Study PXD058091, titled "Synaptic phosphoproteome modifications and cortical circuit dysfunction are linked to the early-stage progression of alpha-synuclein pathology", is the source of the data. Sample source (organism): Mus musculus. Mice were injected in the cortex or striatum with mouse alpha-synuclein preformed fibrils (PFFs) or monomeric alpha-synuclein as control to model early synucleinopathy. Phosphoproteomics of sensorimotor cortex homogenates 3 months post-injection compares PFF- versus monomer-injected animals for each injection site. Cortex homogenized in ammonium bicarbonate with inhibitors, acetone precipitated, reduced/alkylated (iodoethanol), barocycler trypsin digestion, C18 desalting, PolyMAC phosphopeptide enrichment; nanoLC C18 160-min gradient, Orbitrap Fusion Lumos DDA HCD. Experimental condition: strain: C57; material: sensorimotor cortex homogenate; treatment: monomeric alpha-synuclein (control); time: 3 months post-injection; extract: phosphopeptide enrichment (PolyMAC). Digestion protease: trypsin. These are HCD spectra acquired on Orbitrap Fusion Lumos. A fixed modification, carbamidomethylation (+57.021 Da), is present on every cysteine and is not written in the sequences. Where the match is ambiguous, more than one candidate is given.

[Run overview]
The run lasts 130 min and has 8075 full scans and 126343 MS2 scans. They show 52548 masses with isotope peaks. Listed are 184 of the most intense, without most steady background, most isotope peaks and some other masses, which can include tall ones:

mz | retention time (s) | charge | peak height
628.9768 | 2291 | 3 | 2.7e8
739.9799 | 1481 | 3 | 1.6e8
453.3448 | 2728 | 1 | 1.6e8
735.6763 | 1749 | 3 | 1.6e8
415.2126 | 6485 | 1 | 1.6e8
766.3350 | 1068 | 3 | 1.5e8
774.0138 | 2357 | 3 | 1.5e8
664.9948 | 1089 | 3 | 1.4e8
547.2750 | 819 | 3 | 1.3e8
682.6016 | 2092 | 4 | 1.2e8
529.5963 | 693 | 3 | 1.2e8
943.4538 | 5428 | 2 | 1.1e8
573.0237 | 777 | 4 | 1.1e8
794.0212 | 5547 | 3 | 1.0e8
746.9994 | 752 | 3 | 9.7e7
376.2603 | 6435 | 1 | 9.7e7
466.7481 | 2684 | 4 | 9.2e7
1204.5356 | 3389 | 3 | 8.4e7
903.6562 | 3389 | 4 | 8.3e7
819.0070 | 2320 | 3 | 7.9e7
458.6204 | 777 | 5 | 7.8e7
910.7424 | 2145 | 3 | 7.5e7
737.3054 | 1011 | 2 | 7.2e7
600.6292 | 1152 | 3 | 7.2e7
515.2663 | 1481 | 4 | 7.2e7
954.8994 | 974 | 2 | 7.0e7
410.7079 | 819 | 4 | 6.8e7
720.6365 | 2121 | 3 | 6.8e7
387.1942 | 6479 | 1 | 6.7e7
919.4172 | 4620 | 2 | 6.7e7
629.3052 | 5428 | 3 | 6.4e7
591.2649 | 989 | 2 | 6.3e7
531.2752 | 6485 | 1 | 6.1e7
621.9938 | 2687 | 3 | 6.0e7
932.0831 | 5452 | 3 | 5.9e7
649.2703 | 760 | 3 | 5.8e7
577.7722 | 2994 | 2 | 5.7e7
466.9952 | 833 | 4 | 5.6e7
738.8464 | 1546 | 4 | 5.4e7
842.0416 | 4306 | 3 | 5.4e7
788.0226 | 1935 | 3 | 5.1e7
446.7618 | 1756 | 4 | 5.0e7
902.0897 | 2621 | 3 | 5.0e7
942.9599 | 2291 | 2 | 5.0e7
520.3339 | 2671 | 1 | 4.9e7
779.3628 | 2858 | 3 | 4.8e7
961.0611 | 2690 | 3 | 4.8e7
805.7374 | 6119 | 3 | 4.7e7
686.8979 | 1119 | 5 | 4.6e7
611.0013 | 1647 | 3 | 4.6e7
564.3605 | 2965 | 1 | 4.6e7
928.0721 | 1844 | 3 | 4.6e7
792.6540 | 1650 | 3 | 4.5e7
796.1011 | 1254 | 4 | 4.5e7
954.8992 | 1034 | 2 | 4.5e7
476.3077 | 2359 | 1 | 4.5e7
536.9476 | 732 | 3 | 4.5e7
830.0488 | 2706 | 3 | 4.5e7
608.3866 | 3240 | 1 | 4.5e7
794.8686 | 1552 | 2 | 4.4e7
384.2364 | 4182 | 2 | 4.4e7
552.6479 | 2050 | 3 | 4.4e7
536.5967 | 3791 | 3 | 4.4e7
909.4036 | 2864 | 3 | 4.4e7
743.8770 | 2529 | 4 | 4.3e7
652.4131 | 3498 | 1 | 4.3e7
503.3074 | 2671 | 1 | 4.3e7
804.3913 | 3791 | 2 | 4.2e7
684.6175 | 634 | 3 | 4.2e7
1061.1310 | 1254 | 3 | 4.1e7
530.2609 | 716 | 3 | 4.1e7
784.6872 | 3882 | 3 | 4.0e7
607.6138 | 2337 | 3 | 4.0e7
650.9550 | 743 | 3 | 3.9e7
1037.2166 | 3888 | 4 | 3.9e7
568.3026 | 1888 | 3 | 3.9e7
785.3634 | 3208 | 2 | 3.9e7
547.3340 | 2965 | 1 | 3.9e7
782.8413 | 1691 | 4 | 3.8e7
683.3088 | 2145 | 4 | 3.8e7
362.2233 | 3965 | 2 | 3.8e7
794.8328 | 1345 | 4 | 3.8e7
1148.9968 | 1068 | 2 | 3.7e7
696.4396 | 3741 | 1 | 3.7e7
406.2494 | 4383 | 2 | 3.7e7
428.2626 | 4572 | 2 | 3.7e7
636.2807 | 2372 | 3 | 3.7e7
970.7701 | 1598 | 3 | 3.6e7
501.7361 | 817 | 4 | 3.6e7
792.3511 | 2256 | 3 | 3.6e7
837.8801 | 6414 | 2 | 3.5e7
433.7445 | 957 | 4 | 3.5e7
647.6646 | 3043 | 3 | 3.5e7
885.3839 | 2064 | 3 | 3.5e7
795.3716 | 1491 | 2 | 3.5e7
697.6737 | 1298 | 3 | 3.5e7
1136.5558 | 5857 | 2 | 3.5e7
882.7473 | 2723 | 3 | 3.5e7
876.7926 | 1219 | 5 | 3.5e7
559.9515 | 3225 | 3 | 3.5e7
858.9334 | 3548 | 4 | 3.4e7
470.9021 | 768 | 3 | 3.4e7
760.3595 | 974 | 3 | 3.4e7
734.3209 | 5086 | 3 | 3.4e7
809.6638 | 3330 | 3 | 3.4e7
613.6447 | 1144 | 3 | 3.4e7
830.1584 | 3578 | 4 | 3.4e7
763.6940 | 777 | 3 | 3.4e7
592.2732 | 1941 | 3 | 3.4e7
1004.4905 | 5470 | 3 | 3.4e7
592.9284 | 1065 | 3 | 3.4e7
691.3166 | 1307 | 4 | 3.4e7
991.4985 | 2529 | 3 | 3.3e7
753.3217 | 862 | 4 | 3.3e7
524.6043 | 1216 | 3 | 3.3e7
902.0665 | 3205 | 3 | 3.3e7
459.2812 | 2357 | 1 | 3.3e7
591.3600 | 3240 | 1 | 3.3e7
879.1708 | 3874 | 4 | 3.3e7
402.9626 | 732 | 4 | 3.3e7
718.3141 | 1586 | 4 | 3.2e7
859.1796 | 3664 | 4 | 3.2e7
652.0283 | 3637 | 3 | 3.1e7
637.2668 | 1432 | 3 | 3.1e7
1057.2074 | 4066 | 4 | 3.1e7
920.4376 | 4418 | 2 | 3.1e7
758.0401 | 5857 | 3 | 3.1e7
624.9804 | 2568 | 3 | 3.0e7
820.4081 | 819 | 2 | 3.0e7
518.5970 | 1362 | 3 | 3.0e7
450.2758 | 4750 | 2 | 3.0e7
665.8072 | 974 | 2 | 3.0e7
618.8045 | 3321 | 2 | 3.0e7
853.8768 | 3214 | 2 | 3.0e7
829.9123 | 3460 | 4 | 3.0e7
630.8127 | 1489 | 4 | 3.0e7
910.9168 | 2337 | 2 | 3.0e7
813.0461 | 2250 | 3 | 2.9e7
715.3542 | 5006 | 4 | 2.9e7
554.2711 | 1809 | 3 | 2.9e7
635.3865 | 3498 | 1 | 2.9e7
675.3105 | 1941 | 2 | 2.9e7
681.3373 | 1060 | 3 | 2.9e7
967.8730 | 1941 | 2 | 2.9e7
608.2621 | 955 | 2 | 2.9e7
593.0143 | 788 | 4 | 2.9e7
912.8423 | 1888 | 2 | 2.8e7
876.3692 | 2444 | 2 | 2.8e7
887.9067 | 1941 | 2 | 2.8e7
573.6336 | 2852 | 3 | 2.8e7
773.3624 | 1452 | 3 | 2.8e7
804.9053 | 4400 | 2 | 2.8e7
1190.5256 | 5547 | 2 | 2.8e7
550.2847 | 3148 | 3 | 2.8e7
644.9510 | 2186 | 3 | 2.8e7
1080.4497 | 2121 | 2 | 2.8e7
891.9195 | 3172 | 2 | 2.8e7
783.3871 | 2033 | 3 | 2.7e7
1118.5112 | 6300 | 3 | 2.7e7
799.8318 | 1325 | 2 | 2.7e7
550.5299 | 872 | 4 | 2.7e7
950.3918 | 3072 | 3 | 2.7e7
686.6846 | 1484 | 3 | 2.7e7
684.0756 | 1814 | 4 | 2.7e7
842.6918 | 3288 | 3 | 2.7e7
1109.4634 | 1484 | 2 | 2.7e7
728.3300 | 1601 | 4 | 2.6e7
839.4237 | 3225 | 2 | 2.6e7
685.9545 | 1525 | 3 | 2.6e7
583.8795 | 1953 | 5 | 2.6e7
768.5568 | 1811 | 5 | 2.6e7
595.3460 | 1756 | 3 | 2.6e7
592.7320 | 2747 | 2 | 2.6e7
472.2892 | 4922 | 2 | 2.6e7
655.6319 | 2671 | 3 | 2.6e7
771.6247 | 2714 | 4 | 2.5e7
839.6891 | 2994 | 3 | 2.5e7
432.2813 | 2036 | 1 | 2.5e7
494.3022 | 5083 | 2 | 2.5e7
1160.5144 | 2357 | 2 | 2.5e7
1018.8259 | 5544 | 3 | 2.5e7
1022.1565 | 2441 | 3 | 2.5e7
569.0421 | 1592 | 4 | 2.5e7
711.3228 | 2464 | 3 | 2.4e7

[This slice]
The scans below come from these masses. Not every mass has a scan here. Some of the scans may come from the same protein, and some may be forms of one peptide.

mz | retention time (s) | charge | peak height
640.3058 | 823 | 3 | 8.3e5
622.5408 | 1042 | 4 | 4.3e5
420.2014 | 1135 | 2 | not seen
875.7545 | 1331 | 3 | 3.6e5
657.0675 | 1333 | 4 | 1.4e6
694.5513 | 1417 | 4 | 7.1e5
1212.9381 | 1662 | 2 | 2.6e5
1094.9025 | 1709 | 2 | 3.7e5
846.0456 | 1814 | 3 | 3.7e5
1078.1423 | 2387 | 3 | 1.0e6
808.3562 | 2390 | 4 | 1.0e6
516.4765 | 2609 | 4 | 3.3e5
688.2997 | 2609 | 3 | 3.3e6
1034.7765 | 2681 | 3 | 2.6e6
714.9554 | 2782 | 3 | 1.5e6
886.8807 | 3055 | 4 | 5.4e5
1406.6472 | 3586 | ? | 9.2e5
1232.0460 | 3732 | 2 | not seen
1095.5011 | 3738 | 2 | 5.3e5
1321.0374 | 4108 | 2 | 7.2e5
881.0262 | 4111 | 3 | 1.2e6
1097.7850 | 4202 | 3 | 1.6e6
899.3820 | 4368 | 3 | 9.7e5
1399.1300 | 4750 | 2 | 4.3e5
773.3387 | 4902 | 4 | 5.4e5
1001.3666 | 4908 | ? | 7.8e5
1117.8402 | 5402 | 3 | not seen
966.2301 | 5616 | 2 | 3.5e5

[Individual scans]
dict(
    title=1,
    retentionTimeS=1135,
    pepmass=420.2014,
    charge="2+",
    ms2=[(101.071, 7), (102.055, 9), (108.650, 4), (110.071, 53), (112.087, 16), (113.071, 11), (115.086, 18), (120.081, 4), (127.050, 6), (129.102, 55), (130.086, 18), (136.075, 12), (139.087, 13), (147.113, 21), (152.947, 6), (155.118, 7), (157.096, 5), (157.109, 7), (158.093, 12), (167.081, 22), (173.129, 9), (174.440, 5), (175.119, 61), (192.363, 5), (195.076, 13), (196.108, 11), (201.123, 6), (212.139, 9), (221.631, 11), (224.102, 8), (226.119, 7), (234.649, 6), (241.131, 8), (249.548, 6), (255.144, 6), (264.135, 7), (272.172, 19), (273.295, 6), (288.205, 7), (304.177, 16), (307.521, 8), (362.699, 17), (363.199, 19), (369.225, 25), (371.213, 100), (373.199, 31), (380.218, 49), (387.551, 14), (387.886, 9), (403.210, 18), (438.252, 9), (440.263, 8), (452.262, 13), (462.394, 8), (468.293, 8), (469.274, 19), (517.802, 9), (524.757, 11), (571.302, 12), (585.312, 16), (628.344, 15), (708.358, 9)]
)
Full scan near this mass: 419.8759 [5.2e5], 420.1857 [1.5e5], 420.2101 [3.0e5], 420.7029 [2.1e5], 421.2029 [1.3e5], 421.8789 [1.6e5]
Potential peptides: no reliable match

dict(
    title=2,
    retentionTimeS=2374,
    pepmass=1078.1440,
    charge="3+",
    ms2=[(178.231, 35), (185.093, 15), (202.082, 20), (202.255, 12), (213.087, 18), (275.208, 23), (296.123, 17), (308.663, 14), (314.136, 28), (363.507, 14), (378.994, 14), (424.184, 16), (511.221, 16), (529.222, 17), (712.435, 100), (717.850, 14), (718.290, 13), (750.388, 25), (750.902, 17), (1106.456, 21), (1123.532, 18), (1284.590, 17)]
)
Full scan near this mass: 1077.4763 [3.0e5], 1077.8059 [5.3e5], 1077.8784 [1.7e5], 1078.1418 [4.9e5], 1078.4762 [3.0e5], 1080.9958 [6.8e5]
Potential peptides:
  GGSLGCQTETDPDTQSPPYMGATS[Phospho]PPKDKK with an M+2 precursor (unlikely, 35%)
  GGSLGCQTETDPDTQS[Phospho]PPYMGATSPPKDKK with an M+2 precursor (unlikely, 10%)
  anything else (possible, 55%)
Source protein: Protein piccolo (Pclo, Q9QYX7), if the peptide is right
Fragment annotation for the first candidate: 202.082 -> b3+; 275.208 -> y2+; 296.123 -> TDP-H2O internal; 314.136 -> TDP internal; 529.222 -> PDTQS internal; 712.435 -> y6+; 1106.456 -> b11+

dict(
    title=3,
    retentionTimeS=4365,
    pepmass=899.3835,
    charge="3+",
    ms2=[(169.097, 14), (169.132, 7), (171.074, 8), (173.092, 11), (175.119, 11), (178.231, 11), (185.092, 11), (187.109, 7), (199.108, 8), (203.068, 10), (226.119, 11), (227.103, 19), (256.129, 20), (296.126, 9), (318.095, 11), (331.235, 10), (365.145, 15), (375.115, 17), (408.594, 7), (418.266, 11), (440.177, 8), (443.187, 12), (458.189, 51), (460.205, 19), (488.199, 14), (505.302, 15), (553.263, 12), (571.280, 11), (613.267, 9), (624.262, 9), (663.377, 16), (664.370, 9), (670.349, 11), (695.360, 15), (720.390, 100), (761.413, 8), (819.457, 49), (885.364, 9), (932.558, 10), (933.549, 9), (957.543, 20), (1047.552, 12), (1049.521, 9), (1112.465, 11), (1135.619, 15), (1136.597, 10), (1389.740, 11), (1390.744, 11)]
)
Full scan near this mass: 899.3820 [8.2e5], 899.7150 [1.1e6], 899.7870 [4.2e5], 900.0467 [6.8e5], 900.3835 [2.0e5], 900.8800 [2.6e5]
Potential peptides:
  SDDGLSTAS[Phospho]S[Phospho]PEPGTSDLVGSASSALK (unlikely, 35%)
  SDDGLST[Phospho]ASS[Phospho]PEPGTSDLVGSASSALK (unlikely, 25%)
  SDDGLS[Phospho]TASS[Phospho]PEPGTSDLVGSASSALK (unlikely, 25%)
  SDDGLS[Phospho]TAS[Phospho]SPEPGTSDLVGSASSALK (unlikely, 5%)
Source protein: BCL11 transcription factor A (Bcl11a, Q9QYE3)
Fragment annotation for the first candidate: 173.092 -> TA internal; 199.108 -> PE-CO internal; 203.068 -> b2+; 227.103 -> PE internal; 256.129 -> PGT internal; 318.095 -> b3+; 331.235 -> y3+; 375.115 -> b4+; 418.266 -> y4+; 458.189 -> PGTSD internal; 460.205 -> a5+; 488.199 -> b5+; 505.302 -> y5+; 663.377 -> y7+; 695.360 -> y15++; 720.390 -> y8+; 819.457 -> y9+; 932.558 -> y10+; 1047.552 -> y11+; 1389.740 -> y15+; 1390.744 -> y15+ M+1

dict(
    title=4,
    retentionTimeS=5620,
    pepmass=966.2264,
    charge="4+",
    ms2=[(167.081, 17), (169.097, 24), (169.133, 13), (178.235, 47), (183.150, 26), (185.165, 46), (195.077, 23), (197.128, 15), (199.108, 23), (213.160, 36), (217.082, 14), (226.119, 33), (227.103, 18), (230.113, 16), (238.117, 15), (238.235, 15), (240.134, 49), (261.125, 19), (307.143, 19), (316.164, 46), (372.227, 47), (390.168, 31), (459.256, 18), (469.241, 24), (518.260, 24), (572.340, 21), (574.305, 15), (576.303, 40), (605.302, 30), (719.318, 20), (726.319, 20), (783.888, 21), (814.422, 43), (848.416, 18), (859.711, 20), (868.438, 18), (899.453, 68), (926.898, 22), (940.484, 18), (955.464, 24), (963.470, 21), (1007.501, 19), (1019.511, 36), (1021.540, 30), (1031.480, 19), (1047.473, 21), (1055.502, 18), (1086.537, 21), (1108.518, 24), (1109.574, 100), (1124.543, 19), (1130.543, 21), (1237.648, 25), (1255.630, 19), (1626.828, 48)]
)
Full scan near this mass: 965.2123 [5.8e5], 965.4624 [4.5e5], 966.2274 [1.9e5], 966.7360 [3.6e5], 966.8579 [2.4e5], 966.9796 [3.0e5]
Potential peptides:
  VLYSPIS[Phospho]PLS[Phospho]PGHALEPAFVPYEKPLPDDISPQK (unlikely, 20%)
  VLYS[Phospho]PIS[Phospho]PLSPGHALEPAFVPYEKPLPDDISPQK (unlikely, 20%)
  VLYS[Phospho]PISPLS[Phospho]PGHALEPAFVPYEKPLPDDISPQK (unlikely, 15%)
  anything else (possible, 45%)
Source protein: Protein piccolo (Pclo, Q9QYX7), if the peptide is right
Fragment annotation for the first candidate: 185.165 -> a2+; 213.160 -> b2+; 316.164 -> PAF internal; 372.227 -> y3+; 390.168 -> PYE internal; 459.256 -> y4+; 518.260 -> PYEK internal; 572.340 -> y5+; 605.302 -> PGHALE internal; 899.453 -> y8+; 1109.574 -> y10+; 1237.648 -> y22-NH3++; 1626.828 -> y14+

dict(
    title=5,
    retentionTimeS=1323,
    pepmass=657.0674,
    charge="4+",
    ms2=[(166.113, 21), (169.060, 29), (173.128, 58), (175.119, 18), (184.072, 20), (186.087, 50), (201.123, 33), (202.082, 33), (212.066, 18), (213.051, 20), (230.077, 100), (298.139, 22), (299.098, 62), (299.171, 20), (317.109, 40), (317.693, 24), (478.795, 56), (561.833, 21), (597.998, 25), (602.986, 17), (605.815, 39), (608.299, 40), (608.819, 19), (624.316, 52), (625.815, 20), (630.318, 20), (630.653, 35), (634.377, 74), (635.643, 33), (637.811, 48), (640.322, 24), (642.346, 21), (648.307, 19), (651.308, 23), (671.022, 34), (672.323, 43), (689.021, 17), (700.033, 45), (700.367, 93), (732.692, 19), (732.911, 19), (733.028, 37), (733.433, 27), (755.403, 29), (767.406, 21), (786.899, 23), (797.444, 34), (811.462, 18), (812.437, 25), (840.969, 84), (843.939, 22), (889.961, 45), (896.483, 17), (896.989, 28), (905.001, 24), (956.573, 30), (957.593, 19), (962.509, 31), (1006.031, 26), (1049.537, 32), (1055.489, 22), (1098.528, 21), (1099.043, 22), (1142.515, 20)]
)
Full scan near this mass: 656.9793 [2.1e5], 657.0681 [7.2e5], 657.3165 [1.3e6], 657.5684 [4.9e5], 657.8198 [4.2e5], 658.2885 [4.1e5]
Potential peptides:
  NDSLSSDQSESVRPS[Phospho]PPKPHRPK (probable, 90%)
  NDSLSSDQSES[Phospho]VRPSPPKPHRPK (unlikely, 5%)
Source protein: Regulating synaptic membrane exocytosis 1 (Rims1, F6VBV0)
Fragment annotation for the first candidate: 202.082 -> a2+; 212.066 -> b2-H2O+; 213.051 -> b2-NH3+; 230.077 -> b2+; 299.098 -> b3-H2O+; 317.109 -> b3+; 317.693 -> y5++; 478.795 -> y8++; 561.833 -> y10-H3PO4++; 634.377 -> y5+; 732.692 -> y19+++; 733.028 -> y19+++ M+1; 797.444 -> y14-H3PO4++; 840.969 -> y15-H3PO4++; 889.961 -> y15++; 905.001 -> y16-H3PO4++; 956.573 -> y8+; 962.509 -> y17-H3PO4++; 1006.031 -> y18-H3PO4++; 1049.537 -> y19-H3PO4++; 1098.528 -> y19++

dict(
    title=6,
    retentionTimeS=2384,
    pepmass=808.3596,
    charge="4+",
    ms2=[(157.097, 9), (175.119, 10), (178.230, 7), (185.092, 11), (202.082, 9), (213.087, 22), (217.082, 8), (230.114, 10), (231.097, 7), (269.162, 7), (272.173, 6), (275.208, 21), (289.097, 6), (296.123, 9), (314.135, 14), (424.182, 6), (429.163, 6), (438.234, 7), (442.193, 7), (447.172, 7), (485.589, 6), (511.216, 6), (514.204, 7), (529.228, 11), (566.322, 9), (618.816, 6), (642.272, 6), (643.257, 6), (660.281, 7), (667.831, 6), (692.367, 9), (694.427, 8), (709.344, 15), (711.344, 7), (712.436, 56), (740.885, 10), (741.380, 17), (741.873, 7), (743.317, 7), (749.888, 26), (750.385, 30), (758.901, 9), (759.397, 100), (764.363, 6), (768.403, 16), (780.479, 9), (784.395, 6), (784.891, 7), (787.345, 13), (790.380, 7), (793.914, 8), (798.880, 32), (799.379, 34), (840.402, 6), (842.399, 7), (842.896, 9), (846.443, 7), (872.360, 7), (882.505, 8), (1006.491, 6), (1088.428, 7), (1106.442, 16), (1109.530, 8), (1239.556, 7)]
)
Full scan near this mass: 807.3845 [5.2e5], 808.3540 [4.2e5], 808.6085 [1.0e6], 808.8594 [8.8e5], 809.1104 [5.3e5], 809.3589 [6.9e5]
Potential peptides:
  GGSLGCQTETDPDTQSPPYMGATS[Phospho]PPKDKK (likely, 70%)
  GGSLGCQTETDPDTQSPPYMGAT[Phospho]SPPKDKK (unlikely, 10%)
  GGSLGCQTETDPDTQSPPY[Phospho]MGATSPPKDKK (unlikely, 5%)
Source protein: Protein piccolo (Pclo, Q9QYX7)
Fragment annotation for the first candidate: 202.082 -> b3+; 230.114 -> GAT internal; 275.208 -> y2+; 296.123 -> TDP-H2O internal; 314.135 -> TDP internal; 429.163 -> TDPD internal; 438.234 -> PPKD internal; 442.193 -> PDTQ internal; 447.172 -> TETD internal; 514.204 -> b6-H2O+; 529.228 -> PDTQS internal; 642.272 -> b7-H2O+; 643.257 -> b7-NH3+; 660.281 -> b7+; 694.427 -> y6-H2O+; 712.436 -> y6+; 743.317 -> b8-H2O+; 749.888 -> y14-H3PO4++; 750.385 -> y14-H3PO4++ M+1; 798.880 -> y14++; 799.379 -> y14++ M+1; 842.399 -> y15++; 842.896 -> y15++ M+1; 872.360 -> b9-H2O+; 882.505 -> y8-H3PO4+; 1088.428 -> b11-H2O+; 1106.442 -> b11+

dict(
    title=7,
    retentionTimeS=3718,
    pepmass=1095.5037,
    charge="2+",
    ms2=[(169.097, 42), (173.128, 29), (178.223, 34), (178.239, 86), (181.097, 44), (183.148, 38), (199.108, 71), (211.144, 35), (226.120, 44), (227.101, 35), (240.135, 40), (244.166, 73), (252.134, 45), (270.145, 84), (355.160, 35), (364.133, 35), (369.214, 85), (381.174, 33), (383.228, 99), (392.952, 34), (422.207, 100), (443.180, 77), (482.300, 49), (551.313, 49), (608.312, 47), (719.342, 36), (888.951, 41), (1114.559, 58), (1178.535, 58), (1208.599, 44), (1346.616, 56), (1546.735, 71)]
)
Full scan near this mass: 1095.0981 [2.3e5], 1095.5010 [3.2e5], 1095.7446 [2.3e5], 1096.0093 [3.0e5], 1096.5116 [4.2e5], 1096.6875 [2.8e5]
Potential peptides:
  LPTAVSLYS[Phospho]PTDEQSVM[Oxidation]QK (possible, 40%)
  LPTAVS[Phospho]LYSPTDEQSVM[Oxidation]QK (possible, 40%)
  LPTAVSLY[Phospho]SPTDEQSVM[Oxidation]QK (unlikely, 5%)
Source protein: Protein piccolo (Pclo, Q9QYX7)
Fragment annotation for the first candidate: 183.148 -> a2+; 211.144 -> b2+; 252.134 -> PTA-H2O internal; 270.145 -> PTA internal; 369.214 -> PTAV internal; 383.228 -> b4+; 422.207 -> y3+; 443.180 -> PTDE internal; 482.300 -> b5+; 551.313 -> b6-H2O+; 608.312 -> y5+; 719.342 -> y6-NH3+; 1178.535 -> y10+

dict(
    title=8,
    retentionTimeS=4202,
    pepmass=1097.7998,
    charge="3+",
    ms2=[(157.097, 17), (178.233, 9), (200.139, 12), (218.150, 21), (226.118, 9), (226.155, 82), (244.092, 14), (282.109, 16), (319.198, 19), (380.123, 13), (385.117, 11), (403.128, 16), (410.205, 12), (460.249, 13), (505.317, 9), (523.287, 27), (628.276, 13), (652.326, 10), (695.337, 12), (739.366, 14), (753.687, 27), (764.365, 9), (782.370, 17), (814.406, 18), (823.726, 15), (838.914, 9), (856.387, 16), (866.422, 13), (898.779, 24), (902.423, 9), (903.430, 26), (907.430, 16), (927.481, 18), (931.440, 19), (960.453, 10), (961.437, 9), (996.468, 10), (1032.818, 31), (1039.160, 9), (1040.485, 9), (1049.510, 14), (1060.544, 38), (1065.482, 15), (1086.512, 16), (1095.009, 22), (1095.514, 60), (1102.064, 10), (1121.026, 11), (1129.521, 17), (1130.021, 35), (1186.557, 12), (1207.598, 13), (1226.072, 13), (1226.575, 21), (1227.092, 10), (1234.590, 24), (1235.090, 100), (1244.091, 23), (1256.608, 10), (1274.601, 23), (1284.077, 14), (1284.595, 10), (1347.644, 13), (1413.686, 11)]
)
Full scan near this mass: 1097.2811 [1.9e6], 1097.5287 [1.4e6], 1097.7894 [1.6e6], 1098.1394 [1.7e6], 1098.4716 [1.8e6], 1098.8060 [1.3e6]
Potential peptides:
  S[Phospho]MSDPKPLS[Phospho]PTADESSRAPFQYSEGFTAK (likely, 65%)
  SMS[Phospho]DPKPLS[Phospho]PTADESSRAPFQYSEGFTAK (unlikely, 20%)
Source protein: Protein piccolo (Pclo, Q9QYX7)
Fragment annotation for the first candidate: 200.139 -> y2-H2O+; 218.150 -> y2+; 319.198 -> y3+; 403.128 -> b4-H3PO4+; 523.287 -> y5+; 628.276 -> b6-H3PO4+; 652.326 -> y6+; 739.366 -> y7+; 902.423 -> y8+; 960.453 -> y17++; 1086.512 -> y20-NH3++; 1095.009 -> y20++; 1129.521 -> y21-H3PO4++; 1130.021 -> y21-H3PO4++ M+1; 1234.590 -> y23-H3PO4++; 1256.608 -> y11-H2O+; 1274.601 -> y11+; 1347.644 -> y24++

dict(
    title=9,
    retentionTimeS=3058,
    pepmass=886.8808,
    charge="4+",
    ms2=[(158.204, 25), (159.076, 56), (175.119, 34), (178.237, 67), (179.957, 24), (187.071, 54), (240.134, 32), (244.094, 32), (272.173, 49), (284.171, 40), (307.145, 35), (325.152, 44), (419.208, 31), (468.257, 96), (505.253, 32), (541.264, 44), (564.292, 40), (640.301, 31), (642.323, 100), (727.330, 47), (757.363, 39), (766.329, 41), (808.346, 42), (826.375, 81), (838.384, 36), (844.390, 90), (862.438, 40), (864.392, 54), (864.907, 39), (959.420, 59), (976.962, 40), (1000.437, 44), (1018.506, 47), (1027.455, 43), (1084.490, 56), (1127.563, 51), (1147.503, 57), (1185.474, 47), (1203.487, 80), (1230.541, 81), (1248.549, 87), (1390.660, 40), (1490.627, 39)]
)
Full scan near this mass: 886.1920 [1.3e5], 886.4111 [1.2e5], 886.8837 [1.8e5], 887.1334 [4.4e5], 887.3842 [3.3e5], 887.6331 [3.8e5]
Potential peptides:
  GEGSSSLHASSFTPGTS[Phospho]PTSVSSLDEDSDSSPSHK (possible, 60%)
  GEGSSSLHASSFTPGT[Phospho]SPTSVSSLDEDSDSSPSHK (unlikely, 10%)
  GEGSSSLHASSFTPGTSPTS[Phospho]VSSLDEDSDSSPSHK (unlikely, 5%)
  GEGSSSLHASSFTPGTSPT[Phospho]SVSSLDEDSDSSPSHK (unlikely, 5%)
  anything else (unlikely, 20%)
Source protein: Protein piccolo (Pclo, Q9QYX7)
Fragment annotation for the first candidate: 159.076 -> a2+; 187.071 -> b2+; 244.094 -> b3+; 284.171 -> y2+; 468.257 -> y4+; 642.323 -> y6+; 766.329 -> y22+++; 808.346 -> b9-H2O+; 826.375 -> b9+; 844.390 -> y8+; 959.420 -> y9+; 1000.437 -> b11+; 1147.503 -> b12+; 1185.474 -> y11-H2O+; 1203.487 -> y11+; 1230.541 -> b13-H2O+; 1248.549 -> b13+; 1490.627 -> y14+

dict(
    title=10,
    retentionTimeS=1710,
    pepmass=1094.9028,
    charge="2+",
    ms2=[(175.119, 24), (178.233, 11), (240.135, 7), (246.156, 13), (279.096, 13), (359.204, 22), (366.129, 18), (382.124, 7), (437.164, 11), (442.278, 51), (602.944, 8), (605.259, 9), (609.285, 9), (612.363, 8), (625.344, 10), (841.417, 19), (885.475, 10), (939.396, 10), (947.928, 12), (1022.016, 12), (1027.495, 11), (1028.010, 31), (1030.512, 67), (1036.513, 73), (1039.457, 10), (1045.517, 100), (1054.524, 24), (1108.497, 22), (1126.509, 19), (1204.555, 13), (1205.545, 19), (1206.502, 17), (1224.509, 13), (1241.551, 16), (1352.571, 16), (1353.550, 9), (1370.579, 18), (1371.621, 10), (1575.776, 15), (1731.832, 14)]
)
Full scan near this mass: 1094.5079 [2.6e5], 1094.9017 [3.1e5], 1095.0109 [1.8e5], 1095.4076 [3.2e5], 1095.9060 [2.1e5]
Potential peptides:
  ASYDSVEDS[Phospho]SESENS[Phospho]PVAR (possible, 60%)
  ASYDSVEDSS[Phospho]ESENS[Phospho]PVAR (unlikely, 25%)
  ASYDS[Phospho]VEDSSESENS[Phospho]PVAR (unlikely, 5%)
Source protein: Protein piccolo (Pclo, Q9QYX7)
Fragment annotation for the first candidate: 175.119 -> y1+; 246.156 -> y2+; 366.129 -> SYD internal; 437.164 -> b4+; 442.278 -> y4+; 605.259 -> b6-H2O+; 625.344 -> y6-H3PO4+; 841.417 -> y8-H3PO4+; 939.396 -> y8+

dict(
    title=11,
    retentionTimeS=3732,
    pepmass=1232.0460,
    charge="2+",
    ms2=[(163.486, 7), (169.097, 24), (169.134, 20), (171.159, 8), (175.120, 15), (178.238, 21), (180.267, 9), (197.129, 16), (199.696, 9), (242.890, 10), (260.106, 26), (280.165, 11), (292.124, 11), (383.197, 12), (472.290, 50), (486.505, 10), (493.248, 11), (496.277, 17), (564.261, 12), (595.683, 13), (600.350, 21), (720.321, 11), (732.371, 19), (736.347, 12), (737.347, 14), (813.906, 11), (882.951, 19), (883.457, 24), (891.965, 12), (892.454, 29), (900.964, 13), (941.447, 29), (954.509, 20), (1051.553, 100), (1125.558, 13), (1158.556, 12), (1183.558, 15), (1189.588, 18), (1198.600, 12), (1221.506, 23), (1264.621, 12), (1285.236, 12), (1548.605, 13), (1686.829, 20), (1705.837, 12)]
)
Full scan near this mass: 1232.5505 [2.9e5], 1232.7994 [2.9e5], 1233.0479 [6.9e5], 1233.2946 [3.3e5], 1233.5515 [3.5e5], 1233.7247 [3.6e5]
Potential peptides:
  VCVGS[Phospho]PPGPGLGSS[Phospho]PPGAEGAPSLR (likely, 80%)
  VCVGS[Phospho]PPGPGLGS[Phospho]SPPGAEGAPSLR (unlikely, 10%)
Source protein: Serine/threonine-protein kinase ULK2 (Ulk2, Q9QY01)
Fragment annotation for the first candidate: 175.120 -> y1+; 260.106 -> b2+; 472.290 -> y4+; 600.350 -> y6+; 736.347 -> b8-H3PO4+; 891.965 -> y20-H3PO4++; 954.509 -> y10+; 1051.553 -> y11+; 1264.621 -> y14-H3PO4+

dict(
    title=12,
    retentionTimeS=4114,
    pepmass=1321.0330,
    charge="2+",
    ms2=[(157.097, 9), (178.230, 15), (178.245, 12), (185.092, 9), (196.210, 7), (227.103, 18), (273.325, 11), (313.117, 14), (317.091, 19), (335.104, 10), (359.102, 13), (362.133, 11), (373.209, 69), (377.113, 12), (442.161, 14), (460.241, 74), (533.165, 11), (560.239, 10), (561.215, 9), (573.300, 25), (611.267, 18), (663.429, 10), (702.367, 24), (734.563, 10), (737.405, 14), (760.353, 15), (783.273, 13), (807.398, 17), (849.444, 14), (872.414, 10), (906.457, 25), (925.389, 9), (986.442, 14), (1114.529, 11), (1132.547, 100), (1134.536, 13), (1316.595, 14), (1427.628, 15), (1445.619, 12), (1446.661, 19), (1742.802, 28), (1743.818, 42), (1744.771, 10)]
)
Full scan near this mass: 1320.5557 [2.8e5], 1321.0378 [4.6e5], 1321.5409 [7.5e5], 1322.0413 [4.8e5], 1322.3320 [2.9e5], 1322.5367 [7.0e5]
Potential peptides:
  SSCSEYSPSIES[Phospho]DPEGFEISPEK (probable, 90%)
Source protein: Protein piccolo (Pclo, Q9QYX7)
Fragment annotation: 157.097 -> SP-CO internal; 185.092 -> SP internal; 227.103 -> PE internal; 317.091 -> b3-H2O+; 335.104 -> b3+; 359.102 -> CSE-H2O internal; 373.209 -> y3+; 377.113 -> CSE internal; 460.241 -> y4+; 533.165 -> b5-H2O+; 560.239 -> PEGFE internal; 702.367 -> y6+; 849.444 -> y7+; 906.457 -> y8+; 1132.547 -> y10+; 1316.595 -> y12-H3PO4+; 1742.802 -> y16-H3PO4+; 1743.818 -> y16-H3PO4+ M+1

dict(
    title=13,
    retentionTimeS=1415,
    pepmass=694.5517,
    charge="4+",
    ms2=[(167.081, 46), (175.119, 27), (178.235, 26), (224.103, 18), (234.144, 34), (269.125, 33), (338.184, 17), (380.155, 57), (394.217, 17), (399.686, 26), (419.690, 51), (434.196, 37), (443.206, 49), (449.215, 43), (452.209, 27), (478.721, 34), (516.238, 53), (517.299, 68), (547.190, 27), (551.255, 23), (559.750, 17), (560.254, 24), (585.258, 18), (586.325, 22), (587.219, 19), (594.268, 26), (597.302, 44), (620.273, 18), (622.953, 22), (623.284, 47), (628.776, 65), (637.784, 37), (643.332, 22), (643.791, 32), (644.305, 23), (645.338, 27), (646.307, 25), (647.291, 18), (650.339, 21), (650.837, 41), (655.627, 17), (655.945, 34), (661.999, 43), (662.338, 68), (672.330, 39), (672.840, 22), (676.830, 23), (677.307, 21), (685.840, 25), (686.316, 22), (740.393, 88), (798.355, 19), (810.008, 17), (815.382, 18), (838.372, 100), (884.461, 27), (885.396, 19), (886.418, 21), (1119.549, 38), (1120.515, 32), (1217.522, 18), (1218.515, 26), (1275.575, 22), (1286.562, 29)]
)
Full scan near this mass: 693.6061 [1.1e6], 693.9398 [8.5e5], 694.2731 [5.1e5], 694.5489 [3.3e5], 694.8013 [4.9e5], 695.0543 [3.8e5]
Potential peptides:
  GAHAHSGPTSAGSSSVPS[Phospho]PGQPGS[Phospho]PSVSK (possible, 40%)
  GAHAHSGPTSAGSS[Phospho]SVPSPGQPGS[Phospho]PSVSK (unlikely, 20%)
  GAHAHSGPTSAGSSS[Phospho]VPSPGQPGS[Phospho]PSVSK (unlikely, 15%)
  GAHAHSGPTSAGS[Phospho]SSVPSPGQPGS[Phospho]PSVSK (unlikely, 5%)
  anything else (unlikely, 20%)
Source protein: Protein piccolo (Pclo, Q9QYX7), if the peptide is right
Fragment annotation for the first candidate: 234.144 -> y2+; 399.686 -> b9-H2O++; 419.690 -> y8++; 443.206 -> b10-H2O++; 452.209 -> b10++; 478.721 -> b11-H2O++; 516.238 -> b12++; 517.299 -> y5+; 547.190 -> PS[Phospho]PGQ internal; 559.750 -> b13++; 560.254 -> b13++ M+1; 586.325 -> y6-H3PO4+; 594.268 -> b14-H2O++; 637.784 -> b15-H2O++; 643.791 -> y13-H3PO4++; 740.393 -> y8-H3PO4+; 798.355 -> b9-H2O+; 838.372 -> y8+; 885.396 -> b10-H2O+; 1120.515 -> y11+

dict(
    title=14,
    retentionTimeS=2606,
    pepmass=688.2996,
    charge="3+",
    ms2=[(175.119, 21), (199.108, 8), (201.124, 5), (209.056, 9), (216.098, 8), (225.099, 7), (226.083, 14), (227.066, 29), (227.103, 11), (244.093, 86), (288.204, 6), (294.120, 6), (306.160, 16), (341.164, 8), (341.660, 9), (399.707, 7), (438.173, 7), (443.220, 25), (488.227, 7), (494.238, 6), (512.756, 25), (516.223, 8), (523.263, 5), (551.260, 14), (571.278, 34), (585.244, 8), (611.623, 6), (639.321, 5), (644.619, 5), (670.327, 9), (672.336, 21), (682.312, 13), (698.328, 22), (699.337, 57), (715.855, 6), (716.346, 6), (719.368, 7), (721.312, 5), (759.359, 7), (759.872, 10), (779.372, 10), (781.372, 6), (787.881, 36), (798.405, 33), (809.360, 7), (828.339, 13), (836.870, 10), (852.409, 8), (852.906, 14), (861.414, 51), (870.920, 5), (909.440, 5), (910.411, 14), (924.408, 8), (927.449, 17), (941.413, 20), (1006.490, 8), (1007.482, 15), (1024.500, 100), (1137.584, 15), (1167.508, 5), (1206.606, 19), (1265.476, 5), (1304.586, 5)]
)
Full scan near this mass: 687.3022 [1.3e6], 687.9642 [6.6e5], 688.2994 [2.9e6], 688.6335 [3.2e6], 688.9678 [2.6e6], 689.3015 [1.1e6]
Potential peptides:
  DQFGSSHS[Phospho]LPEVQQHMR (confident, 98%)
Source protein: Protein piccolo (Pclo, Q9QYX7)
Fragment annotation: 175.119 -> y1+; 199.108 -> PE-CO internal; 216.098 -> a2+; 225.099 -> SH internal; 226.083 -> b2-H2O+; 227.066 -> b2-NH3+; 227.103 -> PE internal; 244.093 -> b2+; 306.160 -> y2+; 341.660 -> y5-NH3++; 399.707 -> y6++; 443.220 -> y3+; 512.756 -> y8++; 571.278 -> y4+; 672.336 -> y11-H3PO4++; 682.312 -> y5-NH3+; 699.337 -> y5+; 715.855 -> y12-H3PO4++; 781.372 -> y6-NH3+; 787.881 -> y14-H3PO4++; 798.405 -> y6+; 836.870 -> y14++; 861.414 -> y15-H3PO4++; 909.440 -> y7-H2O+; 910.411 -> y15++; 927.449 -> y7+; 941.413 -> b9-H3PO4+; 1006.490 -> y8-H2O+; 1007.482 -> y8-NH3+; 1024.500 -> y8+; 1137.584 -> y9+; 1167.508 -> b11-H3PO4+; 1206.606 -> y10-H3PO4+; 1265.476 -> b11+; 1304.586 -> y10+

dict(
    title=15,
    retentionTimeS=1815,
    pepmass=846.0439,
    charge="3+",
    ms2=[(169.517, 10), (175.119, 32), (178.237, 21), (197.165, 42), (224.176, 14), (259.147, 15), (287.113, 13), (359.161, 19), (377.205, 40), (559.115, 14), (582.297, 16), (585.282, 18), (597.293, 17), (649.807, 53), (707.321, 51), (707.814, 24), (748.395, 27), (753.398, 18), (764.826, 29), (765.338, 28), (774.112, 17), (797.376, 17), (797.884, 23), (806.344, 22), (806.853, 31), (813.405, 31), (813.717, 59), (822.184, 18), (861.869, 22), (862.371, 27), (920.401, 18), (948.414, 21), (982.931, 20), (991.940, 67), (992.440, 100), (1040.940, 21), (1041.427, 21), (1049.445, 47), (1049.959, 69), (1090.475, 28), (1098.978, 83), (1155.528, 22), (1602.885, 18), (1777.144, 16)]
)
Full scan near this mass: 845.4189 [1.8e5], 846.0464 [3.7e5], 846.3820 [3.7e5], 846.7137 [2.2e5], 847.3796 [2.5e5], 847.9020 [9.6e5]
Potential peptides:
  KIVDSGVQT[Phospho]DDEETADRTYASR (probable, 95%)
Source protein: Protein piccolo (Pclo, Q9QYX7)
Fragment annotation: 175.119 -> y1+; 224.176 -> b2-H2O+; 377.205 -> y6++; 585.282 -> y10++; 597.293 -> y5+; 649.807 -> y11++; 707.321 -> y12++; 753.398 -> y6+; 764.826 -> y13++; 806.344 -> y14-H3PO4++; 948.414 -> y17-H3PO4++; 991.940 -> y18-H3PO4++; 992.440 -> y18-H3PO4++ M+1; 1040.940 -> y18++; 1049.445 -> y19-H3PO4++; 1098.978 -> y20-H3PO4++; 1155.528 -> y21-H3PO4++

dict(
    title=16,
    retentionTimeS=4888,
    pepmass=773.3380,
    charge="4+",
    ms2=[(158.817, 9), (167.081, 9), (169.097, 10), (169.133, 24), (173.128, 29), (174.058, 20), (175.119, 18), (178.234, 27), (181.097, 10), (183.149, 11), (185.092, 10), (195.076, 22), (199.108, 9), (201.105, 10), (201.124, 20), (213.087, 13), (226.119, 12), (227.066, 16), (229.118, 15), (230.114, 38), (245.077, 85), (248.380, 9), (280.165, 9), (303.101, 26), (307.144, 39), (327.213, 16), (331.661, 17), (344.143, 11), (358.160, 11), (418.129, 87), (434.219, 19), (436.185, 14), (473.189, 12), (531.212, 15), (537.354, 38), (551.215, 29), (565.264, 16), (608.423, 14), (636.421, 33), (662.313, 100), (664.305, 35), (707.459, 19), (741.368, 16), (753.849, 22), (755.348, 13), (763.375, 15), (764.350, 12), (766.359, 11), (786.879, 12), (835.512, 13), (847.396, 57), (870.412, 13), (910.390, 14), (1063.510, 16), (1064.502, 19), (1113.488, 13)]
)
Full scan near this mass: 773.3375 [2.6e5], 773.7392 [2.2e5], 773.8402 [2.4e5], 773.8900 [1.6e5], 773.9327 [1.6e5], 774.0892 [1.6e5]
Potential peptides:
  GRIPIVAQNS[Phospho]EEES[Phospho]PLS[Phospho]PVGQPMGMAR (likely, 80%)
  anything else (unlikely, 20%)
Source protein: Protein piccolo (Pclo, Q9QYX7), if the peptide is right
Fragment annotation: 175.119 -> y1+; 327.213 -> b3+; 331.661 -> y6++; 434.219 -> y4+; 537.354 -> b5+; 565.264 -> y5+; 608.423 -> a6+; 636.421 -> b6+; 662.313 -> y6+; 707.459 -> b7+; 835.512 -> b8+; 847.396 -> y8+; 1113.488 -> b19-H2O++

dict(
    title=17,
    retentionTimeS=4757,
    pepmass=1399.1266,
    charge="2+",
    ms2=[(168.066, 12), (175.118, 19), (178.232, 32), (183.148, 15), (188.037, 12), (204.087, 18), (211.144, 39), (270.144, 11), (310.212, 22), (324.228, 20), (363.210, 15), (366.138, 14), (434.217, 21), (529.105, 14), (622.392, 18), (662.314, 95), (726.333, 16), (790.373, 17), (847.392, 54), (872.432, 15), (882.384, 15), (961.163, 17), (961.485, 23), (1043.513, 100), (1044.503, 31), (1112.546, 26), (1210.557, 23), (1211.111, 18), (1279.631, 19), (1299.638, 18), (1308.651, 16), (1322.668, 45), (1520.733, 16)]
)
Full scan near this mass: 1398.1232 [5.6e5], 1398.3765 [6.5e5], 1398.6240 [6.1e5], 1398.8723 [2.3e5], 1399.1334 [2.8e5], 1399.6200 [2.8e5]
Potential peptides:
  IPIVAQNSEEES[Phospho]PLS[Phospho]PVGQPMGMAR (likely, 80%)
  IPIVAQNS[Phospho]EEESPLS[Phospho]PVGQPMGMAR (unlikely, 10%)
Source protein: Protein piccolo (Pclo, Q9QYX7)
Fragment annotation for the first candidate: 175.118 -> y1+; 183.148 -> a2+; 211.144 -> b2+; 310.212 -> PIV internal; 324.228 -> b3+; 434.217 -> y4+; 622.392 -> b6+; 662.314 -> y6+; 790.373 -> y7+; 847.392 -> y8+; 1043.513 -> y10+; 1112.546 -> y11-H3PO4+; 1322.668 -> y13-H3PO4+

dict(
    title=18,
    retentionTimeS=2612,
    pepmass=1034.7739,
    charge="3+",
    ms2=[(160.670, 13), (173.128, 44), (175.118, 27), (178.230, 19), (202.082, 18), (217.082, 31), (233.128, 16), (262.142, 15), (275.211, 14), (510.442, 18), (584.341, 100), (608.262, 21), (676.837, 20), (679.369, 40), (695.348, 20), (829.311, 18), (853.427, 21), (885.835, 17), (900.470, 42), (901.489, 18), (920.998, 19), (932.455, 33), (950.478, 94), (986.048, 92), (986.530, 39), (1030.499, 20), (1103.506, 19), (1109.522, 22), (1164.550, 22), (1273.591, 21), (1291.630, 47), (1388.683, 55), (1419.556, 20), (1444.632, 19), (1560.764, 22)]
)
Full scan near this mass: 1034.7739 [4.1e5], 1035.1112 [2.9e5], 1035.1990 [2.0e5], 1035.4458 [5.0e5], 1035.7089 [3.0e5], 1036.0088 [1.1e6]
Potential peptides:
  GGSLGCQTETDPDTQS[Phospho]PPYMGATSPPKDK (likely, 70%)
  GGSLGCQTETDPDT[Phospho]QSPPYMGATSPPKDK (unlikely, 5%)
  GGSLGCQTET[Phospho]DPDTQSPPYMGATSPPKDK (unlikely, 5%)
  anything else (unlikely, 20%)
Source protein: Protein piccolo (Pclo, Q9QYX7)
Fragment annotation for the first candidate: 202.082 -> b3+; 262.142 -> y2+; 584.341 -> y5+; 900.470 -> y9+; 1291.630 -> y12+; 1388.683 -> y13+; 1419.556 -> b14+

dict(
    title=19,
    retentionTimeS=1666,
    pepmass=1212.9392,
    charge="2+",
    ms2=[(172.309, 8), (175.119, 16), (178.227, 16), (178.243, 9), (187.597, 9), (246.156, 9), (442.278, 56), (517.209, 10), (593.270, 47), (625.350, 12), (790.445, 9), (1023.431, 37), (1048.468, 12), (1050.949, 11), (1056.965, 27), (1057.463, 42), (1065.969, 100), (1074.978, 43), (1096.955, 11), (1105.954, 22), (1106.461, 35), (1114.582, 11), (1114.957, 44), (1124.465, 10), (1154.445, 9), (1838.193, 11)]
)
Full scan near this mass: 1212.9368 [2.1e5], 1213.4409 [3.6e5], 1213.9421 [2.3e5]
Potential peptides:
  RASYDSVEDS[Phospho]S[Phospho]ESENS[Phospho]PVAR (possible, 40%)
  RASYDSVEDS[Phospho]SES[Phospho]ENS[Phospho]PVAR (unlikely, 25%)
  RASYDSVEDSS[Phospho]ES[Phospho]ENS[Phospho]PVAR (unlikely, 20%)
  anything else (unlikely, 15%)
Source protein: Protein piccolo (Pclo, Q9QYX7)
Fragment annotation for the first candidate: 175.119 -> y1+; 246.156 -> y2+; 442.278 -> y4+; 593.270 -> b5+; 1023.431 -> b9+

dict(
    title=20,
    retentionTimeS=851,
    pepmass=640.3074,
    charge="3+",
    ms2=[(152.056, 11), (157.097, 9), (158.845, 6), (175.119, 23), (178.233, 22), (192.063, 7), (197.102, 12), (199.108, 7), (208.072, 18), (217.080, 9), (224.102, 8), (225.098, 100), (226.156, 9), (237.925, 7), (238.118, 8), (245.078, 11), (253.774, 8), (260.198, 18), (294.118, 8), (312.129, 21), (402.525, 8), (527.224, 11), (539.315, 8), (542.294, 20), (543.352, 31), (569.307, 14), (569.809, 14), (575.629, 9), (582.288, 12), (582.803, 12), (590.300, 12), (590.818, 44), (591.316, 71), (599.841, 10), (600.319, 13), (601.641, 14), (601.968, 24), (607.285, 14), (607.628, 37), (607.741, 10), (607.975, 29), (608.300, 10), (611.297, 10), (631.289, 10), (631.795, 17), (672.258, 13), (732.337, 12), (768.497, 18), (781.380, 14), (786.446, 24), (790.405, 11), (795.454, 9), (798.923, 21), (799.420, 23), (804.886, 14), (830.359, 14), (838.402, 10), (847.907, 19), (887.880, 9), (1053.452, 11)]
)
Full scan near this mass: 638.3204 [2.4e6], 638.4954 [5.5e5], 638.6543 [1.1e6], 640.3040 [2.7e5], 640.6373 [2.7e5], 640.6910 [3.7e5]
Potential peptides:
  SHSSQNSQQS[Phospho]PKPSVIK (likely, 70%)
  SHSS[Phospho]QNSQQSPKPSVIK (unlikely, 10%)
  anything else (unlikely, 20%)
Source protein: Protein piccolo (Pclo, Q9QYX7), if the peptide is right
Fragment annotation for the first candidate: 197.102 -> a2+; 225.098 -> b2+; 260.198 -> y2+; 294.118 -> b3-H2O+; 312.129 -> b3+; 527.224 -> b5+; 543.352 -> y5+; 611.297 -> y16+++; 768.497 -> y7+; 781.380 -> b15-H3PO4++; 798.923 -> y15-H3PO4++; 799.420 -> y15-H3PO4++ M+1; 830.359 -> b15++; 847.907 -> y15++

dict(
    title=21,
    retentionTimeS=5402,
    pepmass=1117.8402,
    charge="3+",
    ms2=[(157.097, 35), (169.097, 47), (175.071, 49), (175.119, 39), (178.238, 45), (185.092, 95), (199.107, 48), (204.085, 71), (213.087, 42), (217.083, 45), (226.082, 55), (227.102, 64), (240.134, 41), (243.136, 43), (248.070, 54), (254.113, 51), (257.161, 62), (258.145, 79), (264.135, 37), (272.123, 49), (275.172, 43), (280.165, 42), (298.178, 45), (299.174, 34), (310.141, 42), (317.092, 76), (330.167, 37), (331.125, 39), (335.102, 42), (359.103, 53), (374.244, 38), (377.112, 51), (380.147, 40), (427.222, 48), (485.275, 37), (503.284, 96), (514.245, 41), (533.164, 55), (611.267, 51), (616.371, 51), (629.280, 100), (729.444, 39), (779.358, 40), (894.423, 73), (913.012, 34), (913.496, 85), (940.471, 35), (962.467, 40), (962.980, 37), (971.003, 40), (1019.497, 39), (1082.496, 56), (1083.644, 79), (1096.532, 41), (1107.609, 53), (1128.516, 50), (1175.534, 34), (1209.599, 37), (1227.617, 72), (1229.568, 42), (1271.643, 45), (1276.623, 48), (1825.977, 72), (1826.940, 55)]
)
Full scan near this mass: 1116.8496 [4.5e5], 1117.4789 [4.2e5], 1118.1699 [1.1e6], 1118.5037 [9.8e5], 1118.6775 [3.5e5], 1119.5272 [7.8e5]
Potential peptides:
  SSCSEYSPSIESDPEGFEIS[Phospho]PEKIIEVQK (likely, 80%)
  SSCSEYSPSIES[Phospho]DPEGFEISPEKIIEVQK (unlikely, 5%)
  anything else (unlikely, 15%)
Source protein: Protein piccolo (Pclo, Q9QYX7)
Fragment annotation for the first candidate: 175.071 -> b2+; 243.136 -> y4-H2O++; 254.113 -> SPS-H2O internal; 257.161 -> y2-H2O+; 258.145 -> y2-NH3+; 272.123 -> SPS internal; 275.172 -> y2+; 280.165 -> PSI-H2O internal; 298.178 -> PSI internal; 317.092 -> b3-H2O+; 330.167 -> SIE internal; 335.102 -> b3+; 359.103 -> CSE-H2O internal; 374.244 -> y3+; 377.112 -> CSE internal; 380.147 -> SEY internal; 427.222 -> PSIE internal; 485.275 -> y4-H2O+; 503.284 -> y4+; 533.164 -> b5-H2O+; 616.371 -> y5+; 629.280 -> PSIESD internal; 729.444 -> y6+; 1019.497 -> y17++; 1083.644 -> y9+

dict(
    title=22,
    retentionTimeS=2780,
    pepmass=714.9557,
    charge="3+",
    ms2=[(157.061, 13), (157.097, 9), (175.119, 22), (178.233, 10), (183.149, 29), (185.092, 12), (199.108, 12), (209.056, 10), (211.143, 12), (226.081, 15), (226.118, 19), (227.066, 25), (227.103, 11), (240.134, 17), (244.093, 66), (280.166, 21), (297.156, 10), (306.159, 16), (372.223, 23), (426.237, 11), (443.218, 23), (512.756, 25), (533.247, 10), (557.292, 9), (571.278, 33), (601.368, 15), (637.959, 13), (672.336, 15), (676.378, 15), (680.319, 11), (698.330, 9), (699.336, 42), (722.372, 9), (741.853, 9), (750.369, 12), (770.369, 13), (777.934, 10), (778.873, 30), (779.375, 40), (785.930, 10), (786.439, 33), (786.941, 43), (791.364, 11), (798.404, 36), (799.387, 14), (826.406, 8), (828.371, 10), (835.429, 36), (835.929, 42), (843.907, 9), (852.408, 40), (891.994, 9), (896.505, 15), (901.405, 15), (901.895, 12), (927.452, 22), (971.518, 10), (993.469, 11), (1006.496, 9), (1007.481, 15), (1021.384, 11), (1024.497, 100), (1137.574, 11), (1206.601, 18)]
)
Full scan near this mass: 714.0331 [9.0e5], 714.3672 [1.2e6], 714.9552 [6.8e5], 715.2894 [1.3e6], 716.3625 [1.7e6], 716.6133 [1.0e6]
Compared with scan 14, the neutral mass is about 79.97 Da heavier. Shared peaks include scan 14's y3+, y4+, y5+, y6+, y7+, y8+, y8++ and y9+.
Potential peptides:
  DQFGS[Phospho]SHS[Phospho]LPEVQQHMR (likely, 70%)
  DQFGSS[Phospho]HS[Phospho]LPEVQQHMR (unlikely, 30%)
Source protein: Protein piccolo (Pclo, Q9QYX7)
Fragment annotation for the first candidate: 175.119 -> y1+; 183.149 -> LP-CO internal; 199.108 -> PE-CO internal; 211.143 -> LP internal; 226.081 -> b2-H2O+; 227.066 -> b2-NH3+; 227.103 -> PE internal; 244.093 -> b2+; 306.159 -> y2+; 443.218 -> y3+; 512.756 -> y8++; 571.278 -> y4+; 672.336 -> y11-H3PO4++; 699.336 -> y5+; 798.404 -> y6+; 901.405 -> y15-H3PO4++; 927.452 -> y7+; 1006.496 -> y8-H2O+; 1007.481 -> y8-NH3+; 1021.384 -> b9-H3PO4+; 1024.497 -> y8+; 1137.574 -> y9+; 1206.601 -> y10-H3PO4+

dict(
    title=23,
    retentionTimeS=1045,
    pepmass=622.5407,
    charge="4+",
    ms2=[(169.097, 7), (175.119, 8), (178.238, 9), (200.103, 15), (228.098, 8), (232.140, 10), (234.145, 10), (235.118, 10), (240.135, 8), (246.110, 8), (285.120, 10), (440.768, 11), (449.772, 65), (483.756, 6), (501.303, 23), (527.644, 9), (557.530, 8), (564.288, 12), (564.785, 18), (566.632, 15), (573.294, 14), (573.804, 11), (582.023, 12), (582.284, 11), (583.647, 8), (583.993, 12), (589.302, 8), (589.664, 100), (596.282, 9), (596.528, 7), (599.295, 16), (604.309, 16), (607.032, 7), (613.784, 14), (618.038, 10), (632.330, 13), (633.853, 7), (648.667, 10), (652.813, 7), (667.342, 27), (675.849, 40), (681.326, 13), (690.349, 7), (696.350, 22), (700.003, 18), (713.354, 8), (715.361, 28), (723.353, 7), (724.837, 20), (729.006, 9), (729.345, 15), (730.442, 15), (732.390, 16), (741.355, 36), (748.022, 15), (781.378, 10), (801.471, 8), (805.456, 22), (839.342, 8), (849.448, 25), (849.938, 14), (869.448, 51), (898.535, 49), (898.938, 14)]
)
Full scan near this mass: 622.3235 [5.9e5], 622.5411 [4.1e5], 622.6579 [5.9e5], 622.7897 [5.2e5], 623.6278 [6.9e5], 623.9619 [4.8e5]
Potential peptides:
  SGTGSGGSTPHISGPGPGRPSS[Phospho]KEGR (possible, 50%)
  SGTGSGGSTPHISGPGPGRPS[Phospho]SKEGR (possible, 40%)
Source protein: BCL11 transcription factor A (Bcl11a, Q9QYE3)
Fragment annotation for the first candidate: 175.119 -> y1+; 228.098 -> b3-H2O+; 232.140 -> y2+; 246.110 -> b3+; 285.120 -> b4-H2O+; 582.284 -> b20+++; 599.295 -> y17+++; 618.038 -> precursor-H2O++++; 632.330 -> y13-H3PO4++; 652.813 -> y12++; 675.849 -> y14-H3PO4++; 681.326 -> y13++; 700.003 -> y21+++; 724.837 -> y14++; 729.006 -> y22+++; 729.345 -> y22+++ M+1; 732.390 -> y15-H3PO4++; 748.022 -> y23+++; 781.378 -> y15++; 849.448 -> y17-H3PO4++

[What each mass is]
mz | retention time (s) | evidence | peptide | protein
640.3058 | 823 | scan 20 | SHSSQNSQQS[Phospho]PKPSVIK (uncertain) | Pclo, if the peptide is right
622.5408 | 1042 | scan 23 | SGTGSGGSTPHISGPGPGRPSS[Phospho]KEGR (site uncertain) | Bcl11a
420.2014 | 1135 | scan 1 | unknown | -
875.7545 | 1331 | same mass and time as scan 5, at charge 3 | NDSLSSDQSESVRPS[Phospho]PPKPHRPK (site uncertain) | Rims1
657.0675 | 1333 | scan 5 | NDSLSSDQSESVRPS[Phospho]PPKPHRPK (site uncertain) | Rims1
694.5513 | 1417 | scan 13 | GAHAHSGPTSAGSSSVPS[Phospho]PGQPGS[Phospho]PSVSK (only a guess) | Pclo, if the peptide is right
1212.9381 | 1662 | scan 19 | RASYDSVEDS[Phospho]S[Phospho]ESENS[Phospho]PVAR (site uncertain) | Pclo
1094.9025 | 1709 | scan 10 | ASYDSVEDS[Phospho]SESENS[Phospho]PVAR (site uncertain) | Pclo
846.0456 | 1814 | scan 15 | KIVDSGVQT[Phospho]DDEETADRTYASR | Pclo
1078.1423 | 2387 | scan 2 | GGSLGCQTETDPDTQSPPYMGATS[Phospho]PPKDKK with an M+2 precursor (only a guess) | Pclo, if the peptide is right
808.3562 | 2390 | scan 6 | GGSLGCQTETDPDTQSPPYMGATS[Phospho]PPKDKK (site uncertain) | Pclo
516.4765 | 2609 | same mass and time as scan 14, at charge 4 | DQFGSSHS[Phospho]LPEVQQHMR | Pclo
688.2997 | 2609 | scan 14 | DQFGSSHS[Phospho]LPEVQQHMR | Pclo
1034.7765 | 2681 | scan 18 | GGSLGCQTETDPDTQS[Phospho]PPYMGATSPPKDK (site uncertain) | Pclo
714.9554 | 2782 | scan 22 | DQFGS[Phospho]SHS[Phospho]LPEVQQHMR (site uncertain) | Pclo
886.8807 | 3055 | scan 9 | GEGSSSLHASSFTPGTS[Phospho]PTSVSSLDEDSDSSPSHK (site uncertain) | Pclo
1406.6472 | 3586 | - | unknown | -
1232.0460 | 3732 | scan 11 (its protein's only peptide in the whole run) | VCVGS[Phospho]PPGPGLGSS[Phospho]PPGAEGAPSLR (site uncertain) | Ulk2 (rests on one peptide)
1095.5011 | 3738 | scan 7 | LPTAVSLYS[Phospho]PTDEQSVM[Oxidation]QK (site uncertain) | Pclo
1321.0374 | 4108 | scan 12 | SSCSEYSPSIES[Phospho]DPEGFEISPEK | Pclo
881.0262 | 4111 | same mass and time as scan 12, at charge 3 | SSCSEYSPSIES[Phospho]DPEGFEISPEK | Pclo
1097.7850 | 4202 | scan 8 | S[Phospho]MSDPKPLS[Phospho]PTADESSRAPFQYSEGFTAK (site uncertain) | Pclo
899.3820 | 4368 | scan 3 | SDDGLSTAS[Phospho]S[Phospho]PEPGTSDLVGSASSALK (site uncertain) | Bcl11a
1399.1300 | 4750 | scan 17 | IPIVAQNSEEES[Phospho]PLS[Phospho]PVGQPMGMAR (site uncertain) | Pclo
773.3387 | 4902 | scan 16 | GRIPIVAQNS[Phospho]EEES[Phospho]PLS[Phospho]PVGQPMGMAR (uncertain) | Pclo, if the peptide is right
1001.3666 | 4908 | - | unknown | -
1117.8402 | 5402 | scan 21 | SSCSEYSPSIESDPEGFEIS[Phospho]PEKIIEVQK (site uncertain) | Pclo
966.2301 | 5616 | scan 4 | VLYSPIS[Phospho]PLS[Phospho]PGHALEPAFVPYEKPLPDDISPQK (only a guess) | Pclo, if the peptide is right

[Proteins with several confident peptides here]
- Scans 3 and 23: 2 peptides of BCL11 transcription factor A (Bcl11a, Q9QYE3). These scans cover residues 438-464 and 714-739 of its 835 residues.
- Scans 6, 7, 8, 9, 10, 12, 14, 15, 17, 18, 19, 21 and 22: 12 peptides of Protein piccolo (Pclo, Q9QYX7). These scans cover residues 1442-1461, 1649-1683, 1789-1817, 1821-1839, 3368-3389, 3491-3520, 3608-3636, 4279-4303 and 4318-4334 of its 5068 residues. Scans 2, 4, 13, 16 and 20 may belong here too.